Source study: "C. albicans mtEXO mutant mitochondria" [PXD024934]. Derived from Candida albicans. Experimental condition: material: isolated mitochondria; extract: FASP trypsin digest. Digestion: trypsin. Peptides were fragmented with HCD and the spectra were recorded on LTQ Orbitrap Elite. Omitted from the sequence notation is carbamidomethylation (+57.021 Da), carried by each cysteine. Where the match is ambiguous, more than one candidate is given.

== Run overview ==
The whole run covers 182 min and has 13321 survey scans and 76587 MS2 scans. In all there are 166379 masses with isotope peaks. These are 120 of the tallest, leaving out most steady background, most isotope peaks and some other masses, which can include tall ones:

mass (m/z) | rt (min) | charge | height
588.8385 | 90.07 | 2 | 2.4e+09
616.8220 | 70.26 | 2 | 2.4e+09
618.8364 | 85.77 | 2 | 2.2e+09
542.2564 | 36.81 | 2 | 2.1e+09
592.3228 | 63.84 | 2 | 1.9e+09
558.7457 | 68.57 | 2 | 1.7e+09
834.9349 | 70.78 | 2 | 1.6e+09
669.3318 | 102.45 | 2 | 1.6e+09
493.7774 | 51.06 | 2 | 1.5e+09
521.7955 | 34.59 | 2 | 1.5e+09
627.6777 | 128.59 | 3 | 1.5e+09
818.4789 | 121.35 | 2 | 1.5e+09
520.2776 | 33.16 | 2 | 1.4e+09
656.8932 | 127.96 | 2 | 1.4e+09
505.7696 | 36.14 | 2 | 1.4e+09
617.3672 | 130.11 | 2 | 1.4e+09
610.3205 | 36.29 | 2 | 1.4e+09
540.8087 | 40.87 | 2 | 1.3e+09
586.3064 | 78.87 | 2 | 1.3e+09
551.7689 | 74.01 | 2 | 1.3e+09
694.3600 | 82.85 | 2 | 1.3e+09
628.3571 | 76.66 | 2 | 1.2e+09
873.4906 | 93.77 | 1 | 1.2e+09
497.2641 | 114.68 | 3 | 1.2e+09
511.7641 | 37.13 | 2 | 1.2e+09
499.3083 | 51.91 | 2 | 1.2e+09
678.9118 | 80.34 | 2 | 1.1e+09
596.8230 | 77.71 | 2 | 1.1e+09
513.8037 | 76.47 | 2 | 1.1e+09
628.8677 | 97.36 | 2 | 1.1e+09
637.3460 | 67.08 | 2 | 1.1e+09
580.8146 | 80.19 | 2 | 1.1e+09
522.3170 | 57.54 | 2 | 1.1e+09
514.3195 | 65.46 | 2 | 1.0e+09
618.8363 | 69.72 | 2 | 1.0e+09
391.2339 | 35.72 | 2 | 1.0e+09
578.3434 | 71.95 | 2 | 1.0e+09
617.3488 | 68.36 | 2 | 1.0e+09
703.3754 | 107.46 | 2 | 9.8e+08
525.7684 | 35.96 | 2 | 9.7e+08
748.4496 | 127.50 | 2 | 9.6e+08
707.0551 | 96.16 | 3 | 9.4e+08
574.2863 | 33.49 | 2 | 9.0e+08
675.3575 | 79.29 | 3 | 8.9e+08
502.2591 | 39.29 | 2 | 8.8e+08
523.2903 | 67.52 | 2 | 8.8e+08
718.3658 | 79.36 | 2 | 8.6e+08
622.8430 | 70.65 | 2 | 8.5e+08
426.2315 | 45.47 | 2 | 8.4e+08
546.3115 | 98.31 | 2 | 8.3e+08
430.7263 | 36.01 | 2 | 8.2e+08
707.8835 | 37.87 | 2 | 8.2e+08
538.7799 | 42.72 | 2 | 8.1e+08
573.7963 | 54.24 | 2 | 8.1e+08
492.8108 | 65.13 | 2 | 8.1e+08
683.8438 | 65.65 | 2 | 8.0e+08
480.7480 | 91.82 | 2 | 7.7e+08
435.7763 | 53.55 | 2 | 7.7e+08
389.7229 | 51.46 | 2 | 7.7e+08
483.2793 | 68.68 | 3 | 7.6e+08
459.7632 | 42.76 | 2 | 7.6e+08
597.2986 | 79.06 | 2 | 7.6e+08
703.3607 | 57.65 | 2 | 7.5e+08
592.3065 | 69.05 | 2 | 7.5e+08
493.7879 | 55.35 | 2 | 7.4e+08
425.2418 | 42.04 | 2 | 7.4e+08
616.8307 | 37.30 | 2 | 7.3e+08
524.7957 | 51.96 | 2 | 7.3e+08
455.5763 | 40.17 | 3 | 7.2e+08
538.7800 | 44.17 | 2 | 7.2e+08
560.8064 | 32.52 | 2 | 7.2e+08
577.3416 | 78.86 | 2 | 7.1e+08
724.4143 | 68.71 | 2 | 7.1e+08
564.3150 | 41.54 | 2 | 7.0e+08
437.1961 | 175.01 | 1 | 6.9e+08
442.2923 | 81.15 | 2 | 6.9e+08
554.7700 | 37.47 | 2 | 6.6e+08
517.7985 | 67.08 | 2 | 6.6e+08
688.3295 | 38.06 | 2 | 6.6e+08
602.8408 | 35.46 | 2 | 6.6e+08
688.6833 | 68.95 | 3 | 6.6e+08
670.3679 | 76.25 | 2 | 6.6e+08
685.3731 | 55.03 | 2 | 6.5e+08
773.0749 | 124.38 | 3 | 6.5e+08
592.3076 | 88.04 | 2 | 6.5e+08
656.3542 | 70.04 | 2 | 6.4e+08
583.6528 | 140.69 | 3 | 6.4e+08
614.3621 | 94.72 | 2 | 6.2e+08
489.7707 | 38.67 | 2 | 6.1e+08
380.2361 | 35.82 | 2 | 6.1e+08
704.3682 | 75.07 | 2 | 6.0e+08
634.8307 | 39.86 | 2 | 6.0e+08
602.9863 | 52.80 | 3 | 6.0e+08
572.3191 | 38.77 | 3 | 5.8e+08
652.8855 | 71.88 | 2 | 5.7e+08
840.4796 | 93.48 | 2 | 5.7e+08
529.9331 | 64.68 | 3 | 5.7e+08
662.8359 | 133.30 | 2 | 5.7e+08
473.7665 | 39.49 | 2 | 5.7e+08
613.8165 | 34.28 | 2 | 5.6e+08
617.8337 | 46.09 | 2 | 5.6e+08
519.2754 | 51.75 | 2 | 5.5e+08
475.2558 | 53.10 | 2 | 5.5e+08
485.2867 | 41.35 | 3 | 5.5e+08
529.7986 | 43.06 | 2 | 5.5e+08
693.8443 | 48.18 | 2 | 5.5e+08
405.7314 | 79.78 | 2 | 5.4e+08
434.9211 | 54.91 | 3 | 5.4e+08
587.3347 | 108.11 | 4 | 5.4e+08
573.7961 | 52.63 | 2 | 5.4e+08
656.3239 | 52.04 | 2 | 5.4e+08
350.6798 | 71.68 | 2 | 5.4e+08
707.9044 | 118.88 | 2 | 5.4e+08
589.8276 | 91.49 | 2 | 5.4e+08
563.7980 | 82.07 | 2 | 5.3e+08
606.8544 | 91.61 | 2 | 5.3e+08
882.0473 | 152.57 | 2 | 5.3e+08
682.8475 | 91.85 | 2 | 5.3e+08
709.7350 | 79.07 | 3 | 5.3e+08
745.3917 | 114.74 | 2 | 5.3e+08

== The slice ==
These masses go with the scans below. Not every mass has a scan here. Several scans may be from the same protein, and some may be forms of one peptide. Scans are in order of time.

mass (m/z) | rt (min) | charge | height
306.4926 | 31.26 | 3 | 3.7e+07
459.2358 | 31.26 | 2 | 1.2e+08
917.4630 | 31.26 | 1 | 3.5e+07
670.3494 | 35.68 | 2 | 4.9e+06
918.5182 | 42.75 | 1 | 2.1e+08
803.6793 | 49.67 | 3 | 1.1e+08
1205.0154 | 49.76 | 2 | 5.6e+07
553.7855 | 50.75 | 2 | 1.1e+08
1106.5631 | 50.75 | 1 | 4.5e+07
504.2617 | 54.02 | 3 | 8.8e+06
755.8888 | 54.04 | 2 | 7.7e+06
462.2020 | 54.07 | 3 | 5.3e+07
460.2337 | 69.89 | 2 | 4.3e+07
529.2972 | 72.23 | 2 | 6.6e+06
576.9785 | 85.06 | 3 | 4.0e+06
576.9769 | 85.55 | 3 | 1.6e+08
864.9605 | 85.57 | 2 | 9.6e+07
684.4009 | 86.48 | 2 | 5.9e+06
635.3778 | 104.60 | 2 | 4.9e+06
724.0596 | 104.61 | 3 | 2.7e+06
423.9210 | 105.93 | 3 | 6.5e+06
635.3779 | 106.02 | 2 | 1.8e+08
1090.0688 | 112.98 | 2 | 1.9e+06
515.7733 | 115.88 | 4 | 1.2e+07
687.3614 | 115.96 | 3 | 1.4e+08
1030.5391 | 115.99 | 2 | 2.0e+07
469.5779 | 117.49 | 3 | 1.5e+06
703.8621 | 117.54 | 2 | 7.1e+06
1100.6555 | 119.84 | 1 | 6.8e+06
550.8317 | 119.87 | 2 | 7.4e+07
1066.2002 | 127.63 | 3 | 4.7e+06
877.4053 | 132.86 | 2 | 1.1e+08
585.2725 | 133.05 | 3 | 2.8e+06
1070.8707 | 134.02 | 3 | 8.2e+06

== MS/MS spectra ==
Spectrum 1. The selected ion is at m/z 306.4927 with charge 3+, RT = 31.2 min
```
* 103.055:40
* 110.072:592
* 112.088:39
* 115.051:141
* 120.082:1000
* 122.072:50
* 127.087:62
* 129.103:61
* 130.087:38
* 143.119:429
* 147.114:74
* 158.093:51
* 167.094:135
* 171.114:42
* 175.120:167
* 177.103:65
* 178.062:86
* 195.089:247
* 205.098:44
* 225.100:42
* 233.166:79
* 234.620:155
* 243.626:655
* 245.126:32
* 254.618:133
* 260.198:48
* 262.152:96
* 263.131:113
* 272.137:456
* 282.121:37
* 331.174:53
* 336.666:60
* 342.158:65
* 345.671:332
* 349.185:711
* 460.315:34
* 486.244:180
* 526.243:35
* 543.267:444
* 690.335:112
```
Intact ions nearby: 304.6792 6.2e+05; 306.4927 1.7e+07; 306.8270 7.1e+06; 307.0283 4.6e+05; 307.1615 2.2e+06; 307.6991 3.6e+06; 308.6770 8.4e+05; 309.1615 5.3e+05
Peak annotations: y1 at 175.120 | y2 at 262.152 | y3 at 349.185 | y4 at 486.244 | y4^2 at 243.626 | y5 at 543.267 | y5^2 at 272.137 | y6 at 690.335 | y6^2 at 345.671 | b2 at 115.051 | y1-NH3 at 158.093 | y2-NH3 at 245.126 | y3-H2O at 331.174 | y4-H2O^2 at 234.620 | y5-NH3 at 526.243 | y5-H2O^2 at 263.131 | y6-H2O^2 at 336.666 | internal GL-CO at 143.119 | internal GH-CO at 167.094 | internal GL at 171.114 | internal FG-CO at 177.103 | internal GH at 195.089 | internal FG at 205.098 | internal HS at 225.100 | internal GHS at 282.121 | internal FGH at 342.158 | immonium H at 110.072 | immonium R-NH3 at 112.088 | immonium F at 120.082
Top candidate: GGLFGHSSR
Probability: 99%
Runners-up: none close

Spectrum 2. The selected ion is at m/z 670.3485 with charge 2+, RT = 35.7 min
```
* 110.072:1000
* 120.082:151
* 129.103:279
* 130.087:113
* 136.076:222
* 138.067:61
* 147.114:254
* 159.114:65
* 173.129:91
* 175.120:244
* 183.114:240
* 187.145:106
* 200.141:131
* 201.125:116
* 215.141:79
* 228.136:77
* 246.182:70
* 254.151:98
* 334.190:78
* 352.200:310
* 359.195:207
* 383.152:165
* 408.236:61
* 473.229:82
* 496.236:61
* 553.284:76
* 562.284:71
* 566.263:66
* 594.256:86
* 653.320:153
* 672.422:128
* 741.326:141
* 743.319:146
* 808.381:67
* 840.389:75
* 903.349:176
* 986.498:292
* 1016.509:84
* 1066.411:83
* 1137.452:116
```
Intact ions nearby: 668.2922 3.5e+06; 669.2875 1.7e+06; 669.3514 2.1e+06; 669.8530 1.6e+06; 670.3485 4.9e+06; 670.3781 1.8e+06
Peak annotations: y1 at 147.114 | y2 at 246.182 | y8 at 986.498 | y9^2 at 562.284 | b2 at 215.141 | b3 at 352.200 | b7 at 808.381 | b8^2 at 473.229 | y1-H2O at 129.103 | y1-NH3 at 130.087 | y9-H2O^2 at 553.284 | b3-H2O at 334.190 | a2 at 187.145 | internal PETEH at 594.256 | internal PETEHF at 741.326 | immonium H at 110.072 | immonium F at 120.082
Top candidate: TLHPETEHFVK picked at isotope +2
Probability: 90%
Runners-up: none close

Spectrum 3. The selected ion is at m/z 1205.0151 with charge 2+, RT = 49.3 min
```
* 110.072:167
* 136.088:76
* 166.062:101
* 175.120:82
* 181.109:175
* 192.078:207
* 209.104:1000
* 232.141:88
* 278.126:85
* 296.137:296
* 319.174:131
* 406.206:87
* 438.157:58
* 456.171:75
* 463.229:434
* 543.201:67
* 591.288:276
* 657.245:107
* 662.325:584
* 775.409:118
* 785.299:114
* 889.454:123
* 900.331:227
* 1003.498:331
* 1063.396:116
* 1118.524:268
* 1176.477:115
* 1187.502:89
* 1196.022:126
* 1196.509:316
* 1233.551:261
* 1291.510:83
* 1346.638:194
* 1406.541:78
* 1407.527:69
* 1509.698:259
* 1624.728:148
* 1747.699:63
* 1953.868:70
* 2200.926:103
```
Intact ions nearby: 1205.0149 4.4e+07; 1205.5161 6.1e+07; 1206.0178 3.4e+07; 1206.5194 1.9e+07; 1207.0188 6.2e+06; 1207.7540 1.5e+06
Peak annotations: y1 at 175.120 | y2 at 232.141 | y3 at 319.174 | y4 at 406.206 | y5 at 463.229 | y6 at 591.288 | y7 at 662.325 | y8 at 775.409 | y9 at 889.454 | y10 at 1003.498 | y11 at 1118.524 | y12 at 1233.551 | y13 at 1346.638 | y14 at 1509.698 | y15 at 1624.728 | y18 at 1953.868 | y20 at 2200.926 | b2 at 209.104 | b3 at 296.137 | b4 at 456.171 | b5 at 543.201 | b6 at 657.245 | b7 at 785.299 | b8 at 900.331 | b9 at 1063.396 | b10 at 1176.477 | b11 at 1291.510 | b12 at 1406.541 | b15 at 1747.699 | b3-H2O at 278.126 | b4-H2O at 438.157 | a2 at 181.109 | precursor-NH3^2 at 1196.509 | immonium H at 110.072
Top candidate: AHSCSNQDYLDDNNIAQGSSGR
Probability: 99%
Runners-up: none close

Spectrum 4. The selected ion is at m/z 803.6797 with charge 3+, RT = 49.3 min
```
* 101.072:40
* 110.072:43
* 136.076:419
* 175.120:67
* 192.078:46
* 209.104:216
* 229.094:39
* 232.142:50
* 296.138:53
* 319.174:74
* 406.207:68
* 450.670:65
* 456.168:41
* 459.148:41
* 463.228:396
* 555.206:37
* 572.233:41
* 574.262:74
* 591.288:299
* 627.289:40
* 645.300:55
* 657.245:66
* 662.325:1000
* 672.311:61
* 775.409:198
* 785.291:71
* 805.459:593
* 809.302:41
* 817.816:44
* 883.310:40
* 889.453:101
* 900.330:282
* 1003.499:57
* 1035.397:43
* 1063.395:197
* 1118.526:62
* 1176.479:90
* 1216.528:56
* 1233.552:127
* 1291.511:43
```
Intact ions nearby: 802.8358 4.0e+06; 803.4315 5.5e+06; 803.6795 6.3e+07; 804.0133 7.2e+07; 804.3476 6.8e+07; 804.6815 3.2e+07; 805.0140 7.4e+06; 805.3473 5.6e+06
Same neutral mass as scan 3, in a different charge state and at about the same time. Recurring here: that scan's y5, y6, y7, y8, y9, y10, y11 and y12.
Peak annotations: y1 at 175.120 | y2 at 232.142 | y3 at 319.174 | y4 at 406.207 | y5 at 463.228 | y6 at 591.288 | y7 at 662.325 | y8 at 775.409 | y9 at 889.453 | y10 at 1003.499 | y11 at 1118.526 | y12 at 1233.552 | b2 at 209.104 | b3 at 296.138 | b4 at 456.168 | b6 at 657.245 | b8 at 900.330 | b8^2 at 450.670 | b9 at 1063.395 | b10 at 1176.479 | b11 at 1291.511 | b14^2 at 817.816 | y6-NH3 at 574.262 | y7-NH3 at 645.300 | y12-NH3 at 1216.528 | b8-NH3 at 883.310 | b14-NH3^2 at 809.302 | a9 at 1035.397 | internal NN at 229.094 | internal DDNN at 459.148 | immonium Q at 101.072 | immonium H at 110.072 | immonium Y at 136.076
Top candidate: AHSCSNQDYLDDNNIAQGSSGR
Probability: 99%
Runners-up: none close

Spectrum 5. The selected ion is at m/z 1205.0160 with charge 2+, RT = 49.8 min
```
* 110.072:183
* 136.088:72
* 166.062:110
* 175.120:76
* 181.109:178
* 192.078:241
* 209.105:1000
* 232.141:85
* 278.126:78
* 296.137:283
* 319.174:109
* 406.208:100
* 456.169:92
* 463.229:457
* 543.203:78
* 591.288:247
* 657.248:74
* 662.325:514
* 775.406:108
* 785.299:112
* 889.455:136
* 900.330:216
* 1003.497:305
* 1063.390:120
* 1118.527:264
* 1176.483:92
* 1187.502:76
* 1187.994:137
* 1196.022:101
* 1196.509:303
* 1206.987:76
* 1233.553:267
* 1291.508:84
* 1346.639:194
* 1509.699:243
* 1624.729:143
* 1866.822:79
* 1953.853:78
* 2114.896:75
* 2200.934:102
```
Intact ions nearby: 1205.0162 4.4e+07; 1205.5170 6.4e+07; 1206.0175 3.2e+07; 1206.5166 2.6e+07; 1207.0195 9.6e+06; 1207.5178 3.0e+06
The same neutral mass as scan 4, in a different charge state and at about the same time. The peaks in common include that scan's y5, y6, y7, y8, y9, y10, y11 and y12.
Peak annotations: y1 at 175.120 | y2 at 232.141 | y3 at 319.174 | y4 at 406.208 | y5 at 463.229 | y6 at 591.288 | y7 at 662.325 | y8 at 775.406 | y9 at 889.455 | y10 at 1003.497 | y11 at 1118.527 | y12 at 1233.553 | y13 at 1346.639 | y14 at 1509.699 | y15 at 1624.729 | y17 at 1866.822 | y18 at 1953.853 | y20 at 2200.934 | b2 at 209.105 | b3 at 296.137 | b4 at 456.169 | b5 at 543.203 | b6 at 657.248 | b7 at 785.299 | b8 at 900.330 | b9 at 1063.390 | b10 at 1176.483 | b11 at 1291.508 | b3-H2O at 278.126 | a2 at 181.109 | precursor-H2O^2 at 1196.022 | precursor-NH3^2 at 1196.509 | immonium H at 110.072
Top candidate: AHSCSNQDYLDDNNIAQGSSGR
Probability: 99%
Runners-up: none close

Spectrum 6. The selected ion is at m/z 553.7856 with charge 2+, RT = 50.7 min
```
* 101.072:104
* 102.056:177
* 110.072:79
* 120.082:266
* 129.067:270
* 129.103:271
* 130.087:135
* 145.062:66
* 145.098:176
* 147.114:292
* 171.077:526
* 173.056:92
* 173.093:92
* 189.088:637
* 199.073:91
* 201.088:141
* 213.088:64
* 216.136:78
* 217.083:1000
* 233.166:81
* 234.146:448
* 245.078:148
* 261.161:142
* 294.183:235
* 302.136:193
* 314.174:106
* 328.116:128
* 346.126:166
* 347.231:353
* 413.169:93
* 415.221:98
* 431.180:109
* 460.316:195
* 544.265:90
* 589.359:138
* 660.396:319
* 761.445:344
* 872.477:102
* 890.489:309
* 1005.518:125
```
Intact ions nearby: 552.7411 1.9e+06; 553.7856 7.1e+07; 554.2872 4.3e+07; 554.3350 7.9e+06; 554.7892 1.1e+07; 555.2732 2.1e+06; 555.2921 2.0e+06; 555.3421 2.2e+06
Peak annotations: y1 at 147.114 | y2 at 234.146 | y3 at 347.231 | y4 at 460.316 | y5 at 589.359 | y6 at 660.396 | y7 at 761.445 | y8 at 890.489 | y9 at 1005.518 | b2 at 217.083 | b3 at 346.126 | y1-H2O at 129.103 | y1-NH3 at 130.087 | y2-H2O at 216.136 | y8-H2O at 872.477 | b2-H2O at 199.073 | b3-H2O at 328.116 | a2 at 189.088 | internal TA-CO at 145.098 | internal TA at 173.093 | internal AE at 201.088 | internal DE at 245.078 | internal ETA at 302.136 | internal AEI at 314.174 | internal TAEI at 415.221 | internal ETAE at 431.180 | immonium E at 102.056
Top candidate: TDETAEILSK
Probability: 99%
Runners-up: none close

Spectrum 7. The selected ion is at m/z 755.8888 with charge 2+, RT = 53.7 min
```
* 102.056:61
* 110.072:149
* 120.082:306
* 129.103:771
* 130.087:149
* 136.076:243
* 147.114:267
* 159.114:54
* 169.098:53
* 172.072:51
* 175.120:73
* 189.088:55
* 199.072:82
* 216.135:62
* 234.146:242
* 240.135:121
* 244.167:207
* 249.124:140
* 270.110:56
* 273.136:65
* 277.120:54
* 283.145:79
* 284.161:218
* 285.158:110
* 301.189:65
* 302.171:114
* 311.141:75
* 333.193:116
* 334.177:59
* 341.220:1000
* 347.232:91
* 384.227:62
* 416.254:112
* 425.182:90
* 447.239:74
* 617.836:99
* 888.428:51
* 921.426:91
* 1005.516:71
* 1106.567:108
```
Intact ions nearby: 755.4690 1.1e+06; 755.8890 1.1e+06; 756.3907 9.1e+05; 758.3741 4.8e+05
Against scan 6, this peptide measures about 404.21 Da heavier. Recurring here: that scan's y1, y2, y3 and y9.
Peak annotations: y1 at 147.114 | y2 at 234.146 | y3 at 347.232 | y9 at 1005.516 | y10 at 1106.567 | y11^2 at 617.836 | b2 at 277.120 | y1-H2O at 129.103 | y1-NH3 at 130.087 | y2-H2O at 216.135 | a2 at 249.124 | immonium E at 102.056 | immonium F at 120.082
Top candidate: FEKTDETAEILSK
Probability: 99%
Runners-up: none close

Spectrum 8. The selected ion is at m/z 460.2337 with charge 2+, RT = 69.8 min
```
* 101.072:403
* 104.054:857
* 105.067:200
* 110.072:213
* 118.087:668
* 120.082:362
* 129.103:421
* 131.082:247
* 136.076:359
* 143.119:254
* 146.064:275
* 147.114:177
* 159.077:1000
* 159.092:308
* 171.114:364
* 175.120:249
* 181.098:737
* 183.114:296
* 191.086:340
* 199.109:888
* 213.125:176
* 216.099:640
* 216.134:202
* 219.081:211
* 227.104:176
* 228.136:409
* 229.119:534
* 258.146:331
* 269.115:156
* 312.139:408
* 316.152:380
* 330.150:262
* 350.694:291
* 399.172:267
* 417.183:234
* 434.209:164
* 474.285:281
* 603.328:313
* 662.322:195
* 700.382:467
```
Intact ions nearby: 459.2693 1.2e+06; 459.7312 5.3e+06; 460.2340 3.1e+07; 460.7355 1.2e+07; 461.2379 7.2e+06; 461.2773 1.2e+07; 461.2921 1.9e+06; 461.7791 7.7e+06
Peak annotations: y1 at 118.087 | y6 at 662.322 | b2 at 159.077 | b3 at 258.146 | y2-H2O at 228.136 | y2-NH3 at 229.119 | y3-NH3 at 316.152 | a2 at 131.082 | internal PTM-H2O at 312.139 | internal PTM at 330.150 | internal PTMS at 417.183 | immonium Q at 101.072 | immonium M at 104.054
Top candidate: TGVPTMSQV
Probability: 90%
Runners-up: none close

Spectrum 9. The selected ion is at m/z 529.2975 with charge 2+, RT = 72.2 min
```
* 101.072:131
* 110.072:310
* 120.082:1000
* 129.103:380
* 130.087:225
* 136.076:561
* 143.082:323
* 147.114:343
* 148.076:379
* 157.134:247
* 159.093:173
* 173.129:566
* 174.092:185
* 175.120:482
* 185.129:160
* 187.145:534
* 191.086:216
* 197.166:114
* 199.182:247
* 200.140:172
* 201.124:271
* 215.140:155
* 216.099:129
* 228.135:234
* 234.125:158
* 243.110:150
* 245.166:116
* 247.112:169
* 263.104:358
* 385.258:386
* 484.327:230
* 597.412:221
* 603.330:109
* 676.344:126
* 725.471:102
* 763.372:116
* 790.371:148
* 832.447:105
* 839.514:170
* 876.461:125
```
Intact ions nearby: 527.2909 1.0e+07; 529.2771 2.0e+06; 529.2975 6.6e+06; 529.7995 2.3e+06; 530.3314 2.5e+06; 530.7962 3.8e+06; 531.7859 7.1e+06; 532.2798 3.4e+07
Peak annotations: y1 at 175.120 | y3 at 385.258 | y4 at 484.327 | y5 at 597.412 | y6 at 725.471 | y7 at 839.514 | a2 at 191.086 | immonium Q at 101.072
Top candidate: SMNQLVPLR
Probability: 99%
Runners-up: none close

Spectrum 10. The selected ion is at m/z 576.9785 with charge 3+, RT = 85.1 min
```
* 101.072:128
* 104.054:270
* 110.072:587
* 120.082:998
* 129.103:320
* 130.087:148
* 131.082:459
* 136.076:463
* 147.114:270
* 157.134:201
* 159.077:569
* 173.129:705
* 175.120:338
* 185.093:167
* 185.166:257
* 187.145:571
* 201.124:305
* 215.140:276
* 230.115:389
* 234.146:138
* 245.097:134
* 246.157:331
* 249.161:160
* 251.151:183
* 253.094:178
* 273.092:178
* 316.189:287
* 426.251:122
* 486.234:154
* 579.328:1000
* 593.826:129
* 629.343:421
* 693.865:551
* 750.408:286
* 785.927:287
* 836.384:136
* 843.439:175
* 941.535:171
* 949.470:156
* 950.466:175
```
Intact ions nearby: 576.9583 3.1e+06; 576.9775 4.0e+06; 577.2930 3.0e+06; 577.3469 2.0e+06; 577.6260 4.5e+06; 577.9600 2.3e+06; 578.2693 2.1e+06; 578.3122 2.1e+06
Peak annotations: y1 at 175.120 | y2 at 246.157 | y10^2 at 593.826 | y11^2 at 629.343 | y12^2 at 693.865 | y13^2 at 750.408 | y14^2 at 785.927 | b2 at 159.077 | b3 at 230.115 | a2 at 131.082 | immonium M at 104.054
Top candidate: SAALEAMLNRPSLEAR
Probability: 90%
Runners-up: none close

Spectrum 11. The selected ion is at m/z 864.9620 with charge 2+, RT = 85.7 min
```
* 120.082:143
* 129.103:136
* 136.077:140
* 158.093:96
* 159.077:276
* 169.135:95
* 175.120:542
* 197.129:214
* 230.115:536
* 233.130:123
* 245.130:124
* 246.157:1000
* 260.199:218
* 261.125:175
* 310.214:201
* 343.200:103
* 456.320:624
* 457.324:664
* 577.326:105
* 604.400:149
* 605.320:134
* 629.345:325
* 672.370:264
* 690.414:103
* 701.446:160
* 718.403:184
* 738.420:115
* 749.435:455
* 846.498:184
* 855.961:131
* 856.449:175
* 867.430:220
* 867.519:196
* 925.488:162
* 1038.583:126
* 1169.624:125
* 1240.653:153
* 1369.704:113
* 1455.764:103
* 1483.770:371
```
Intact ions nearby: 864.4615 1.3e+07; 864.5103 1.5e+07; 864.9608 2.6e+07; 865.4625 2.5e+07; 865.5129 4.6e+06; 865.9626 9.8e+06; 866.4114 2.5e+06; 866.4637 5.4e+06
Same neutral mass as scan 10, at another charge. Shared peaks include scan 10's b2, b3, y1, y2 and y11^2.
Peak annotations: y1 at 175.120 | y2 at 246.157 | y6 at 672.370 | y11^2 at 629.345 | b2 at 159.077 | b3 at 230.115 | b4 at 343.200 | b14 at 1483.770 | y1-NH3 at 158.093 | y8-NH3 at 925.488 | y9-NH3 at 1038.583 | y10-NH3 at 1169.624 | y11-NH3 at 1240.653 | y12-NH3 at 1369.704 | a14 at 1455.764 | precursor-H2O^2 at 855.961 | precursor-NH3^2 at 856.449
Top candidate: SAALEAMLNRPSLEAR
Probability: 90%
Runners-up: none close

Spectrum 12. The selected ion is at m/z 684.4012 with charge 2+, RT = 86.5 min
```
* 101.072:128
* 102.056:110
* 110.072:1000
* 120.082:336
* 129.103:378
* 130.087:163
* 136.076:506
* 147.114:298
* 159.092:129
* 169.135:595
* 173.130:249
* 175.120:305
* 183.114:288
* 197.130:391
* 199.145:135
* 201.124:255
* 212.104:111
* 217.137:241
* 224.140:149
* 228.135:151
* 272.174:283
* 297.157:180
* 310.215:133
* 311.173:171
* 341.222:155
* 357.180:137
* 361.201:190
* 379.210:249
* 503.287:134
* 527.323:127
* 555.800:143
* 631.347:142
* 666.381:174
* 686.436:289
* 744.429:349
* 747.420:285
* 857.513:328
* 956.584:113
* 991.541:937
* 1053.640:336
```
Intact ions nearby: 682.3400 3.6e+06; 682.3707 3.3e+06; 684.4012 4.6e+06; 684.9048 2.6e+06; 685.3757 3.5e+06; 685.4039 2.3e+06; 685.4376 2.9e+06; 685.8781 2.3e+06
Peak annotations: y1 at 147.114 | y4 at 503.287 | y5 at 631.347 | y6 at 744.429 | y7 at 857.513 | y8 at 956.584 | y9 at 1053.640 | y9^2 at 527.323 | b2 at 201.124 | y1-H2O at 129.103 | y1-NH3 at 130.087 | b2-H2O at 183.114 | b3-H2O at 297.157 | a2 at 173.130 | internal PVI at 310.215 | internal NPV at 311.173 | internal LQD at 357.180 | immonium Q at 101.072
Top candidate: VTNPVILQDLQK
Probability: 99%
Runners-up: none close

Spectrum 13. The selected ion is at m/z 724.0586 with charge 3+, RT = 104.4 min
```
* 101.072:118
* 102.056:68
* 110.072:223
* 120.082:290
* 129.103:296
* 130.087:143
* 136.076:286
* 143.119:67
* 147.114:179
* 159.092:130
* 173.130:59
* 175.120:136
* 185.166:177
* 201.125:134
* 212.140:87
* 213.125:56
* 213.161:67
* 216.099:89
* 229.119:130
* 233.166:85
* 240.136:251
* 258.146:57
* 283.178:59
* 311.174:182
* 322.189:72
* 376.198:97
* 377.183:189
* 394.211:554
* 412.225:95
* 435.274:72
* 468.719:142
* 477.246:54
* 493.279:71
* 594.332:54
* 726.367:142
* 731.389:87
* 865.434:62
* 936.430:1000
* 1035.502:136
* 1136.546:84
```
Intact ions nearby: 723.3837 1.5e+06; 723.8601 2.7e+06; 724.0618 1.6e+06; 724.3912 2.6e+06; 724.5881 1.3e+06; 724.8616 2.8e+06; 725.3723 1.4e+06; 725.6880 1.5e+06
Peak annotations: y1 at 147.114 | y5 at 594.332 | y6 at 731.389 | b2 at 213.161 | y1-H2O at 129.103 | y1-NH3 at 130.087 | y2-NH3 at 258.146 | a2 at 185.166 | internal IHA at 322.189 | internal FTQ at 377.183 | immonium Q at 101.072 | immonium E at 102.056 | immonium H at 110.072 | immonium F at 120.082
Top candidate: LVNNELKDEIASIHAFTQK
Probability: 60%
Runners-up: none close

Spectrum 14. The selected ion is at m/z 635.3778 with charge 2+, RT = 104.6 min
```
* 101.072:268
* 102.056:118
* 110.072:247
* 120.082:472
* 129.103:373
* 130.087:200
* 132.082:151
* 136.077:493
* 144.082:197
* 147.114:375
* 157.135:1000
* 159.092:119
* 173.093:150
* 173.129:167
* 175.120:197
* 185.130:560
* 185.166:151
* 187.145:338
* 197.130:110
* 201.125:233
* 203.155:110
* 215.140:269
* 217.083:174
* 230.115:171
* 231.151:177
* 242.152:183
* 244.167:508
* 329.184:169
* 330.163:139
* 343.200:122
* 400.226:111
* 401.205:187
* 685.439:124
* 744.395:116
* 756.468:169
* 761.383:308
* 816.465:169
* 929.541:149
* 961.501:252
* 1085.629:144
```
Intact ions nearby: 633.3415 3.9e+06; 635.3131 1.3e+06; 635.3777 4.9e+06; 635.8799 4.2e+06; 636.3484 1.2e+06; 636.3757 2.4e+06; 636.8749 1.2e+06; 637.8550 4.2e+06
Peak annotations: y1 at 147.114 | y2 at 244.167 | y7 at 756.468 | y10 at 1085.629 | b2 at 185.130 | b4 at 401.205 | y1-H2O at 129.103 | y1-NH3 at 130.087 | a2 at 157.135 | internal SIQ at 329.184 | immonium Q at 101.072
Top candidate: AITDLASIQIPK
Probability: 90%
Runners-up: none close

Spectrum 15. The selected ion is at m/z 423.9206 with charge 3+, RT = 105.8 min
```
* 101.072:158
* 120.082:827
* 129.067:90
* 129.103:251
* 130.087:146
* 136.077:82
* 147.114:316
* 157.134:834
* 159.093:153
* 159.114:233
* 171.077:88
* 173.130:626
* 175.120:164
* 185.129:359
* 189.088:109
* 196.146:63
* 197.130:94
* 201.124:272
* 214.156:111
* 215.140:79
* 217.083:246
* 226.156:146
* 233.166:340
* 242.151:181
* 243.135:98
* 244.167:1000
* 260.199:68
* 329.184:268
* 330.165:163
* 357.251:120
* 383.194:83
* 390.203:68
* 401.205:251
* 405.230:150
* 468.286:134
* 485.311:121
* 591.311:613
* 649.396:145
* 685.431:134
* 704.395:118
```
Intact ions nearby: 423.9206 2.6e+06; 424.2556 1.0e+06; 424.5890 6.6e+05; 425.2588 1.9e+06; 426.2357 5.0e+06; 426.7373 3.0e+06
The same neutral mass as scan 14, at another charge. Shared peaks include that scan's b2, b4, y1 and y2.
Peak annotations: y1 at 147.114 | y2 at 244.167 | y3 at 357.251 | y4 at 485.311 | y6 at 685.431 | b2 at 185.129 | b4 at 401.205 | y1-H2O at 129.103 | y1-NH3 at 130.087 | y2-H2O at 226.156 | y4-NH3 at 468.286 | b4-H2O at 383.194 | a2 at 157.134 | internal SIQ at 329.184 | immonium Q at 101.072
Top candidate: AITDLASIQIPK
Probability: 99%
Runners-up: none close

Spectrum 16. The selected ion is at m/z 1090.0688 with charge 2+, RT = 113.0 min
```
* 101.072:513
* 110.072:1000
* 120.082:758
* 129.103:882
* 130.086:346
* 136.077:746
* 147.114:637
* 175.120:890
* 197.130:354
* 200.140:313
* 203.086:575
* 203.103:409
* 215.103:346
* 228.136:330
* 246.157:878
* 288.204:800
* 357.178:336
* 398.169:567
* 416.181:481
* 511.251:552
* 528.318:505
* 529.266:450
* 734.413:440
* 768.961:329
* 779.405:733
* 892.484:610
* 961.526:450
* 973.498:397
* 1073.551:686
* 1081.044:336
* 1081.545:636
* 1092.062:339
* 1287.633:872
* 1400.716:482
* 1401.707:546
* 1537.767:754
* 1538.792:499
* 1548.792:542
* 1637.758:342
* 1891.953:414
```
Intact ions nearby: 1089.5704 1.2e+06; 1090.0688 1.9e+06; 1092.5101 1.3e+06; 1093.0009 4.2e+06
Peak annotations: y1 at 147.114 | y12 at 1287.633 | y13 at 1400.716 | y14 at 1537.767 | b2 at 215.103 | b4 at 416.181 | b5 at 529.266 | b7 at 779.405 | b8 at 892.484 | b18^2 at 973.498 | y1-H2O at 129.103 | y1-NH3 at 130.086 | b4-H2O at 398.169 | b5-H2O at 511.251 | precursor-H2O^2 at 1081.044 | precursor-NH3^2 at 1081.545 | internal GAV at 228.136 | immonium Q at 101.072 | immonium H at 110.072
Top candidate: DVNSLIHIGAVSHTMQELSK
Probability: 90%
Runners-up: none close

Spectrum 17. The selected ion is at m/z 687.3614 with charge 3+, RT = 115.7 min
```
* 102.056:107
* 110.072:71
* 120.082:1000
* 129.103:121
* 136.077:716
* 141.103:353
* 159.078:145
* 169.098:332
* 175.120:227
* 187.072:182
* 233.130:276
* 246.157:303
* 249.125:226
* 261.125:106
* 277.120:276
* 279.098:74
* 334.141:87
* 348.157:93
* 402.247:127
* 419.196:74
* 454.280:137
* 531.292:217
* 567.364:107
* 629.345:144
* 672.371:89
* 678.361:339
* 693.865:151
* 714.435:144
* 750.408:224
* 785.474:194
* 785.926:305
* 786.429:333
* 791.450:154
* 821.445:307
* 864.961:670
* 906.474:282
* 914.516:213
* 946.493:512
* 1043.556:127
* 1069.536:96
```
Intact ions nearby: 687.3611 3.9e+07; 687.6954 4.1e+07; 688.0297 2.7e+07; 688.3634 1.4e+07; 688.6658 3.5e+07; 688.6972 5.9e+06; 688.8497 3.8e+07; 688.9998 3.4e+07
Relative to scan 10, the neutral mass is about 331.15 Da heavier. Shared peaks include that scan's y1, y2, y11^2, y12^2, y13^2 and y14^2.
Peak annotations: y1 at 175.120 | y2 at 246.157 | y6 at 672.371 | y11^2 at 629.345 | y12^2 at 693.865 | y13^2 at 750.408 | y14^2 at 785.926 | y15^2 at 821.445 | y16^2 at 864.961 | y17^2 at 946.493 | b2 at 169.098 | b4 at 419.196 | a2 at 141.103 | internal SA at 159.078 | internal PY-CO at 233.130 | internal PY at 261.125 | internal PYS at 348.157 | internal RPSL at 454.280 | immonium E at 102.056 | immonium Y at 136.077 | y14^2 iso1 at 786.429
Top candidate: APYSAALEAMLNRPSLEAR
Probability: 99%
Runners-up: none close

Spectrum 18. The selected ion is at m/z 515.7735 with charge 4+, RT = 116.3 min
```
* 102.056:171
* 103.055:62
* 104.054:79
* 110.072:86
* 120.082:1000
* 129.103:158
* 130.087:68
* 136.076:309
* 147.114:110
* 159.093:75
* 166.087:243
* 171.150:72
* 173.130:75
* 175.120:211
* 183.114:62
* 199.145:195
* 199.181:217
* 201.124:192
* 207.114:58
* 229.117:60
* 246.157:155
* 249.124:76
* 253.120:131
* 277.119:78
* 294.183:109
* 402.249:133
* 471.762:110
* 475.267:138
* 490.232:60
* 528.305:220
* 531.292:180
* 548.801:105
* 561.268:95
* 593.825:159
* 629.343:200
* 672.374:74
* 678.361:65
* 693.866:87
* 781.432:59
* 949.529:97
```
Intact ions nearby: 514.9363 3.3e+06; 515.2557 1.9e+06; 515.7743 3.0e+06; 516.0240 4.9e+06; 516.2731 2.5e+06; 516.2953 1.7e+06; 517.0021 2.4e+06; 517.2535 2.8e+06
Same neutral mass as scan 17, in a different charge state. Recurring here: that scan's y1, y2, y6, y11^2 and y12^2.
Peak annotations: y1 at 175.120 | y2 at 246.157 | y6 at 672.374 | y8^2 at 471.762 | y9^2 at 528.305 | y10^2 at 593.825 | y11^2 at 629.343 | y12^2 at 693.866 | b5 at 490.232 | b6 at 561.268 | immonium E at 102.056 | immonium M at 104.054 | immonium Y at 136.076
Top candidate: APYSAALEAMLNRPSLEAR
Probability: 99%
Runners-up: none close

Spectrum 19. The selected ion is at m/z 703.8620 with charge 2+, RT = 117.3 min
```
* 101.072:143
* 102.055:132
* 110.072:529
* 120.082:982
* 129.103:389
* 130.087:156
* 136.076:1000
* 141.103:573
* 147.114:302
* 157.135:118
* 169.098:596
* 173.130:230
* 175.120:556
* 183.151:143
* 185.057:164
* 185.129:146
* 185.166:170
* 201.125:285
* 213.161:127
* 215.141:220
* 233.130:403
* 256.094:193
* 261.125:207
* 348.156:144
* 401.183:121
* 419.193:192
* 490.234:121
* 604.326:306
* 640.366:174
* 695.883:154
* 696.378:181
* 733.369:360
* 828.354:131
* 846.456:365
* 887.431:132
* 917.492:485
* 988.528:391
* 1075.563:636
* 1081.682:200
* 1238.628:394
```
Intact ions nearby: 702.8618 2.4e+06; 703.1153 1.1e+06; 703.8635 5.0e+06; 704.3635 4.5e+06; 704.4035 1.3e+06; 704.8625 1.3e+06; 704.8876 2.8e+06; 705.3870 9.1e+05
Against scan 17, the neutral mass is about 653.35 Da lighter. Recurring here: scan 17's b2, b4 and y1.
Peak annotations: y1 at 175.120 | y5 at 604.326 | y6 at 733.369 | y7 at 846.456 | y8 at 917.492 | y9 at 988.528 | y10 at 1075.563 | y11 at 1238.628 | b2 at 169.098 | b4 at 419.193 | b5 at 490.234 | b4-H2O at 401.183 | a2 at 141.103 | internal AL-CO at 157.135 | internal AL at 185.129 | internal PY-CO at 233.130 | internal PY at 261.125 | internal PYS at 348.156 | immonium E at 102.055 | immonium Y at 136.076
Top candidate: APYSAALEAMLNR
Probability: 99%
Runners-up: none close

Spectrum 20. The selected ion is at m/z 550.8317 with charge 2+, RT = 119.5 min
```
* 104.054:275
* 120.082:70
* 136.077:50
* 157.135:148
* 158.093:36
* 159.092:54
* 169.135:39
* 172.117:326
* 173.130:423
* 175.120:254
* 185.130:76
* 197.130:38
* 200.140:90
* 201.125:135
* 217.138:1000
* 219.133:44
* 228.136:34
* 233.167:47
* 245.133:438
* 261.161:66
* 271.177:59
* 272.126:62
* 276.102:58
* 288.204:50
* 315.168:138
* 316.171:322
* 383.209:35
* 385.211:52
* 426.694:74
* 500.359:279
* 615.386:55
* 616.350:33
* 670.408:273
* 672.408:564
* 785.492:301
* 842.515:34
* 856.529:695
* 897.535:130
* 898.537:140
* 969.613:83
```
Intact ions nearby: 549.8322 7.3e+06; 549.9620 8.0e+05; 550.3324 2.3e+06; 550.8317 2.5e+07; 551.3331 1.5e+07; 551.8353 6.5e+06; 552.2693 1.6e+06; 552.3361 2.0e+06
Peak annotations: y1 at 175.120 | y2 at 288.204 | y4 at 500.359 | y5 at 615.386 | y6 at 672.408 | y7 at 785.492 | y8 at 856.529 | y9 at 969.613 | b2 at 245.133 | b3 at 316.171 | y1-NH3 at 158.093 | y2-NH3 at 271.177 | a2 at 217.138 | internal LA-CO at 157.135 | internal LA at 185.130 | internal GDV at 272.126 | internal IGDV at 385.211 | immonium M at 104.054
Top candidate: MLAIGDVILR
Probability: 99%
Runners-up: none close

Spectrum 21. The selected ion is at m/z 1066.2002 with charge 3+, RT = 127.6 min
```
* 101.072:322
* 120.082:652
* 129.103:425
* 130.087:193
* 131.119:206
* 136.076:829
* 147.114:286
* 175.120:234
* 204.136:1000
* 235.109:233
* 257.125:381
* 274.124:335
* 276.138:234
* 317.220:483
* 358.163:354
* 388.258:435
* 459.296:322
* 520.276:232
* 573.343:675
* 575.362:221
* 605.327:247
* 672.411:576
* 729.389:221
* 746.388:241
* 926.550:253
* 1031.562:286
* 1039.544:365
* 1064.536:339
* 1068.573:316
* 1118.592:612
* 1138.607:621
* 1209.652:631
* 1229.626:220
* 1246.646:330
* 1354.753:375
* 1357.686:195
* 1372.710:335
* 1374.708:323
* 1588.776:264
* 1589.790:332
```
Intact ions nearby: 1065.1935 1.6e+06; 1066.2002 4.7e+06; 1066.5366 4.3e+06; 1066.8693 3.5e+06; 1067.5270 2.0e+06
Peak annotations: y1 at 147.114 | y2 at 204.136 | y3 at 317.220 | y4 at 388.258 | y5 at 459.296 | y6 at 573.343 | y7 at 672.411 | y10 at 1031.562 | y11 at 1118.592 | y12 at 1246.646 | y13 at 1374.708 | b2 at 274.124 | b9 at 1039.544 | b9^2 at 520.276 | b10 at 1138.607 | b11 at 1209.652 | b11^2 at 605.327 | b12 at 1372.710 | b14 at 1588.776 | y1-H2O at 129.103 | y1-NH3 at 130.087 | y12-NH3 at 1229.626 | y13-NH3 at 1357.686 | internal AY at 235.109 | internal QQ at 257.125 | internal FQ at 276.138 | immonium Q at 101.072 | immonium F at 120.082 | immonium Y at 136.076 | b14 iso1 at 1589.790
Top candidate: LCAEVRPNVVAYTDSFQQSDMIVNAAIGK
Probability: 99%
Runners-up: none close

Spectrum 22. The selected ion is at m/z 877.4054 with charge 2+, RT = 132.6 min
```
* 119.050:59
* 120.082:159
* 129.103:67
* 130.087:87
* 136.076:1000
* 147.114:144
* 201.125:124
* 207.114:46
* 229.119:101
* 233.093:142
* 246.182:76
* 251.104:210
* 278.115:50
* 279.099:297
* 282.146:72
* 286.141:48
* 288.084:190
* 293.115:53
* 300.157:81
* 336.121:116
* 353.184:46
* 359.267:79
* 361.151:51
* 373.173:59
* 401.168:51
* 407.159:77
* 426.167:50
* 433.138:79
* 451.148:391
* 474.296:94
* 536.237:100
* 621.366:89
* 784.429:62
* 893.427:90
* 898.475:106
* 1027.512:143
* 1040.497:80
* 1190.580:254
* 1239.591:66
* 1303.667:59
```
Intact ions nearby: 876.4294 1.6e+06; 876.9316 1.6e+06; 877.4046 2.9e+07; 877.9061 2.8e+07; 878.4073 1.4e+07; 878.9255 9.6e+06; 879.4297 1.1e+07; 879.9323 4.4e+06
Peak annotations: y1 at 147.114 | y2 at 246.182 | y3 at 359.267 | y4 at 474.296 | y5 at 621.366 | y6 at 784.429 | y7 at 898.475 | y8 at 1027.512 | y9 at 1190.580 | y10 at 1303.667 | b2 at 279.099 | b3 at 336.121 | b4 at 451.148 | y1-H2O at 129.103 | y1-NH3 at 130.087 | b4-H2O at 433.138 | a2 at 251.104 | internal DI-CO at 201.125 | internal DI at 229.119 | internal NY at 278.115 | internal GDI at 286.141 | internal DGD at 288.084 | internal YE at 293.115 | internal DGDI at 401.168 | internal YEN at 407.159 | internal YFD at 426.167 | immonium F at 120.082 | immonium Y at 136.076
Top candidate: YDGDIYENYFDLVK
Probability: 99%
Runners-up: none close

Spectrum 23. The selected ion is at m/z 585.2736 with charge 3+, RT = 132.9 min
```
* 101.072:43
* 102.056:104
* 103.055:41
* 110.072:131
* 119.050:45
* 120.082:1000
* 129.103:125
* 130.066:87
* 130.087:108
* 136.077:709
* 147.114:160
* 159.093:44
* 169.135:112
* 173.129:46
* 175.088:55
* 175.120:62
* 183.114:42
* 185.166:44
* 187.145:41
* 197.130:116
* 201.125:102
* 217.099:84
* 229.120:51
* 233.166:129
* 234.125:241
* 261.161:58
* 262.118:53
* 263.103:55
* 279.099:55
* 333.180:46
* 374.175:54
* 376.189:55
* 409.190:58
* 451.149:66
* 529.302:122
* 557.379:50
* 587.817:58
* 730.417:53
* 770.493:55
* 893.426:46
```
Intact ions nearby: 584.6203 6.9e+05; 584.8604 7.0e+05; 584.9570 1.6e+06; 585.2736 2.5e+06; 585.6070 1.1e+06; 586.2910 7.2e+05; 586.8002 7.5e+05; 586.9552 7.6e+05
Same neutral mass as scan 22, at another charge and at about the same time. Recurring here: scan 22's b2, b4 and y1.
Peak annotations: y1 at 147.114 | b2 at 279.099 | b4 at 451.149 | y1-H2O at 129.103 | y1-NH3 at 130.087 | internal DI-CO at 201.125 | internal DI at 229.120 | internal FD at 263.103 | internal FDL at 376.189 | immonium E at 102.056 | immonium F at 120.082 | immonium Y at 136.077
Top candidate: YDGDIYENYFDLVK
Probability: 60%
Runners-up: none close

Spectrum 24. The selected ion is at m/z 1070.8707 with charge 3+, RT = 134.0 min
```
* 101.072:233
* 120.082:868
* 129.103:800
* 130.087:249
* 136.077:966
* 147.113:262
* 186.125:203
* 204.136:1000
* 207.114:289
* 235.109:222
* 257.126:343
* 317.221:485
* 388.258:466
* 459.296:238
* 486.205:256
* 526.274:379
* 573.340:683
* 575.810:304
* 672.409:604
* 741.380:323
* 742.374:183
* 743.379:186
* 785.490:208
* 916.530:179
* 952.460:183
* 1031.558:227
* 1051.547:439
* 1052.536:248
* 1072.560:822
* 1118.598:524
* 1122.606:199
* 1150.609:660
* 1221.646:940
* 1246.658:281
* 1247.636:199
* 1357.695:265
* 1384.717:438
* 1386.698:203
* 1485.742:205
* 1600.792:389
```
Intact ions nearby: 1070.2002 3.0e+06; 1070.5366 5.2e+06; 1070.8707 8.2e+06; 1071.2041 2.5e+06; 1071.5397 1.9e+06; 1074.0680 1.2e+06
Relative to scan 21, this peptide measures about 14.01 Da heavier. Recurring here: that scan's y3, y4, y5, y6, y7, y10, y11 and y12.
Peak annotations: y1 at 147.113 | y2 at 204.136 | y3 at 317.221 | y4 at 388.258 | y5 at 459.296 | y6 at 573.340 | y7 at 672.409 | y8 at 785.490 | y9 at 916.530 | y10 at 1031.558 | y11 at 1118.598 | y12 at 1246.658 | y1-H2O at 129.103 | y1-NH3 at 130.087 | y2-H2O at 186.125 | y13-NH3 at 1357.695 | internal AY-CO at 207.114 | internal AY at 235.109 | internal QQ at 257.126 | immonium Q at 101.072 | immonium F at 120.082 | immonium Y at 136.077
Top candidate: LCAE(me)VRPNVVAYTDSFQQSDMIVNAAIGK
Probability: 60%
Runners-up: LCAEVRPNVVAYTD(me)SFQQSDMIVNAAIGK (15%); LCAEVR(me)PNVVAYTDSFQQSDMIVNAAIGK (10%)
Same sequence; the site is what is uncertain.

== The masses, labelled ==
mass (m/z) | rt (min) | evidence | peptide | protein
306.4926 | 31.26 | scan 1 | GGLFGHSSR | NCE102
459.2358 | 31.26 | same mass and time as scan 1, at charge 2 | GGLFGHSSR | NCE102
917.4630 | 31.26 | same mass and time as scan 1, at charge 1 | GGLFGHSSR | NCE102
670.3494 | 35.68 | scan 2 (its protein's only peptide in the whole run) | TLHPETEHFVK picked at isotope +2 | Basic amino acid transporter (A0A1D8PEJ7) (rests on one peptide)
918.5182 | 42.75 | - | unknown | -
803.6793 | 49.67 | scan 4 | AHSCSNQDYLDDNNIAQGSSGR | NCE102
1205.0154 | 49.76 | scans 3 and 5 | AHSCSNQDYLDDNNIAQGSSGR | NCE102
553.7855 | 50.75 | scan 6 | TDETAEILSK | POX1-3
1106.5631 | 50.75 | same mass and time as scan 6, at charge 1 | TDETAEILSK | POX1-3
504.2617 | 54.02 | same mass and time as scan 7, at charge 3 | FEKTDETAEILSK | POX1-3
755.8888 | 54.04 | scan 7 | FEKTDETAEILSK | POX1-3
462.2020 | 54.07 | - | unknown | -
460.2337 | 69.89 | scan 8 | TGVPTMSQV | NCE102
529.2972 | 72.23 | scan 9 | SMNQLVPLR | VPS24
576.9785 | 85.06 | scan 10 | SAALEAMLNRPSLEAR | POX1-3
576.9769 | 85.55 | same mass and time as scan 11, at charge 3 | SAALEAMLNRPSLEAR | POX1-3
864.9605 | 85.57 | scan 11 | SAALEAMLNRPSLEAR | POX1-3
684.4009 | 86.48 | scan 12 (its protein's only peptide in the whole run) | VTNPVILQDLQK | Basic amino acid transporter (A0A1D8PEJ7) (rests on one peptide)
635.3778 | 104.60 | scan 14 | AITDLASIQIPK | POX1-3
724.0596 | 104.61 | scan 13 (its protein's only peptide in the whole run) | LVNNELKDEIASIHAFTQK (uncertain) | BolA-like protein (A0A1D8PRQ4), if the peptide is right (rests on one peptide)
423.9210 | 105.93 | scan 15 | AITDLASIQIPK | POX1-3
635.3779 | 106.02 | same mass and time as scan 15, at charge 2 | AITDLASIQIPK | POX1-3
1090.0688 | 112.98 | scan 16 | DVNSLIHIGAVSHTMQELSK | VPS24
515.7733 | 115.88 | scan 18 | APYSAALEAMLNRPSLEAR | POX1-3
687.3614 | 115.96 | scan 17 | APYSAALEAMLNRPSLEAR | POX1-3
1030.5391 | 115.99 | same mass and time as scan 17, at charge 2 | APYSAALEAMLNRPSLEAR | POX1-3
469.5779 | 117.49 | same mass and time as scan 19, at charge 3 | APYSAALEAMLNR | POX1-3
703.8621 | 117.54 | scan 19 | APYSAALEAMLNR | POX1-3
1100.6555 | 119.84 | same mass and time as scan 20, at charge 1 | MLAIGDVILR | NCE102
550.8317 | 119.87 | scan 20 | MLAIGDVILR | NCE102
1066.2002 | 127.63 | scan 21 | LCAEVRPNVVAYTDSFQQSDMIVNAAIGK | POX1-3
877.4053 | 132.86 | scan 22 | YDGDIYENYFDLVK | POX1-3
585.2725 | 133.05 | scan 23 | YDGDIYENYFDLVK (uncertain) | POX1-3, if the peptide is right
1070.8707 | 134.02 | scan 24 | LCAE(me)VRPNVVAYTDSFQQSDMIVNAAIGK (site uncertain) | POX1-3

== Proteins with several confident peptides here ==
- Scans 1, 3, 4, 5, 8 and 20: 4 peptides of Non-classical export protein 102 (NCE102, Q5ANE3). These scans cover residues 1-10, 96-117, 149-157 and 162-170 of its 170 residues.
- Scans 2 and 12: 2 peptides of Basic amino acid transporter (CAALFM_C109210CA, A0A1D8PEJ7). These scans cover residues 506-517 and 532-542 of its 620 residues.
- Scans 6, 7, 10, 11, 14, 15, 17, 18, 19, 21, 22 and 24: 8 peptides of Acyl-coenzyme A oxidase (POX1-3, Q5AJD9). These scans cover residues 612-666, 676-694 and 697-709 of its 709 residues. Scan 23 may belong here too.
- Scans 9 and 16: 2 peptides of ESCRT-III subunit protein (VPS24, A0A1D8PG90). These scans cover residues 34-42 and 114-133 of its 223 residues.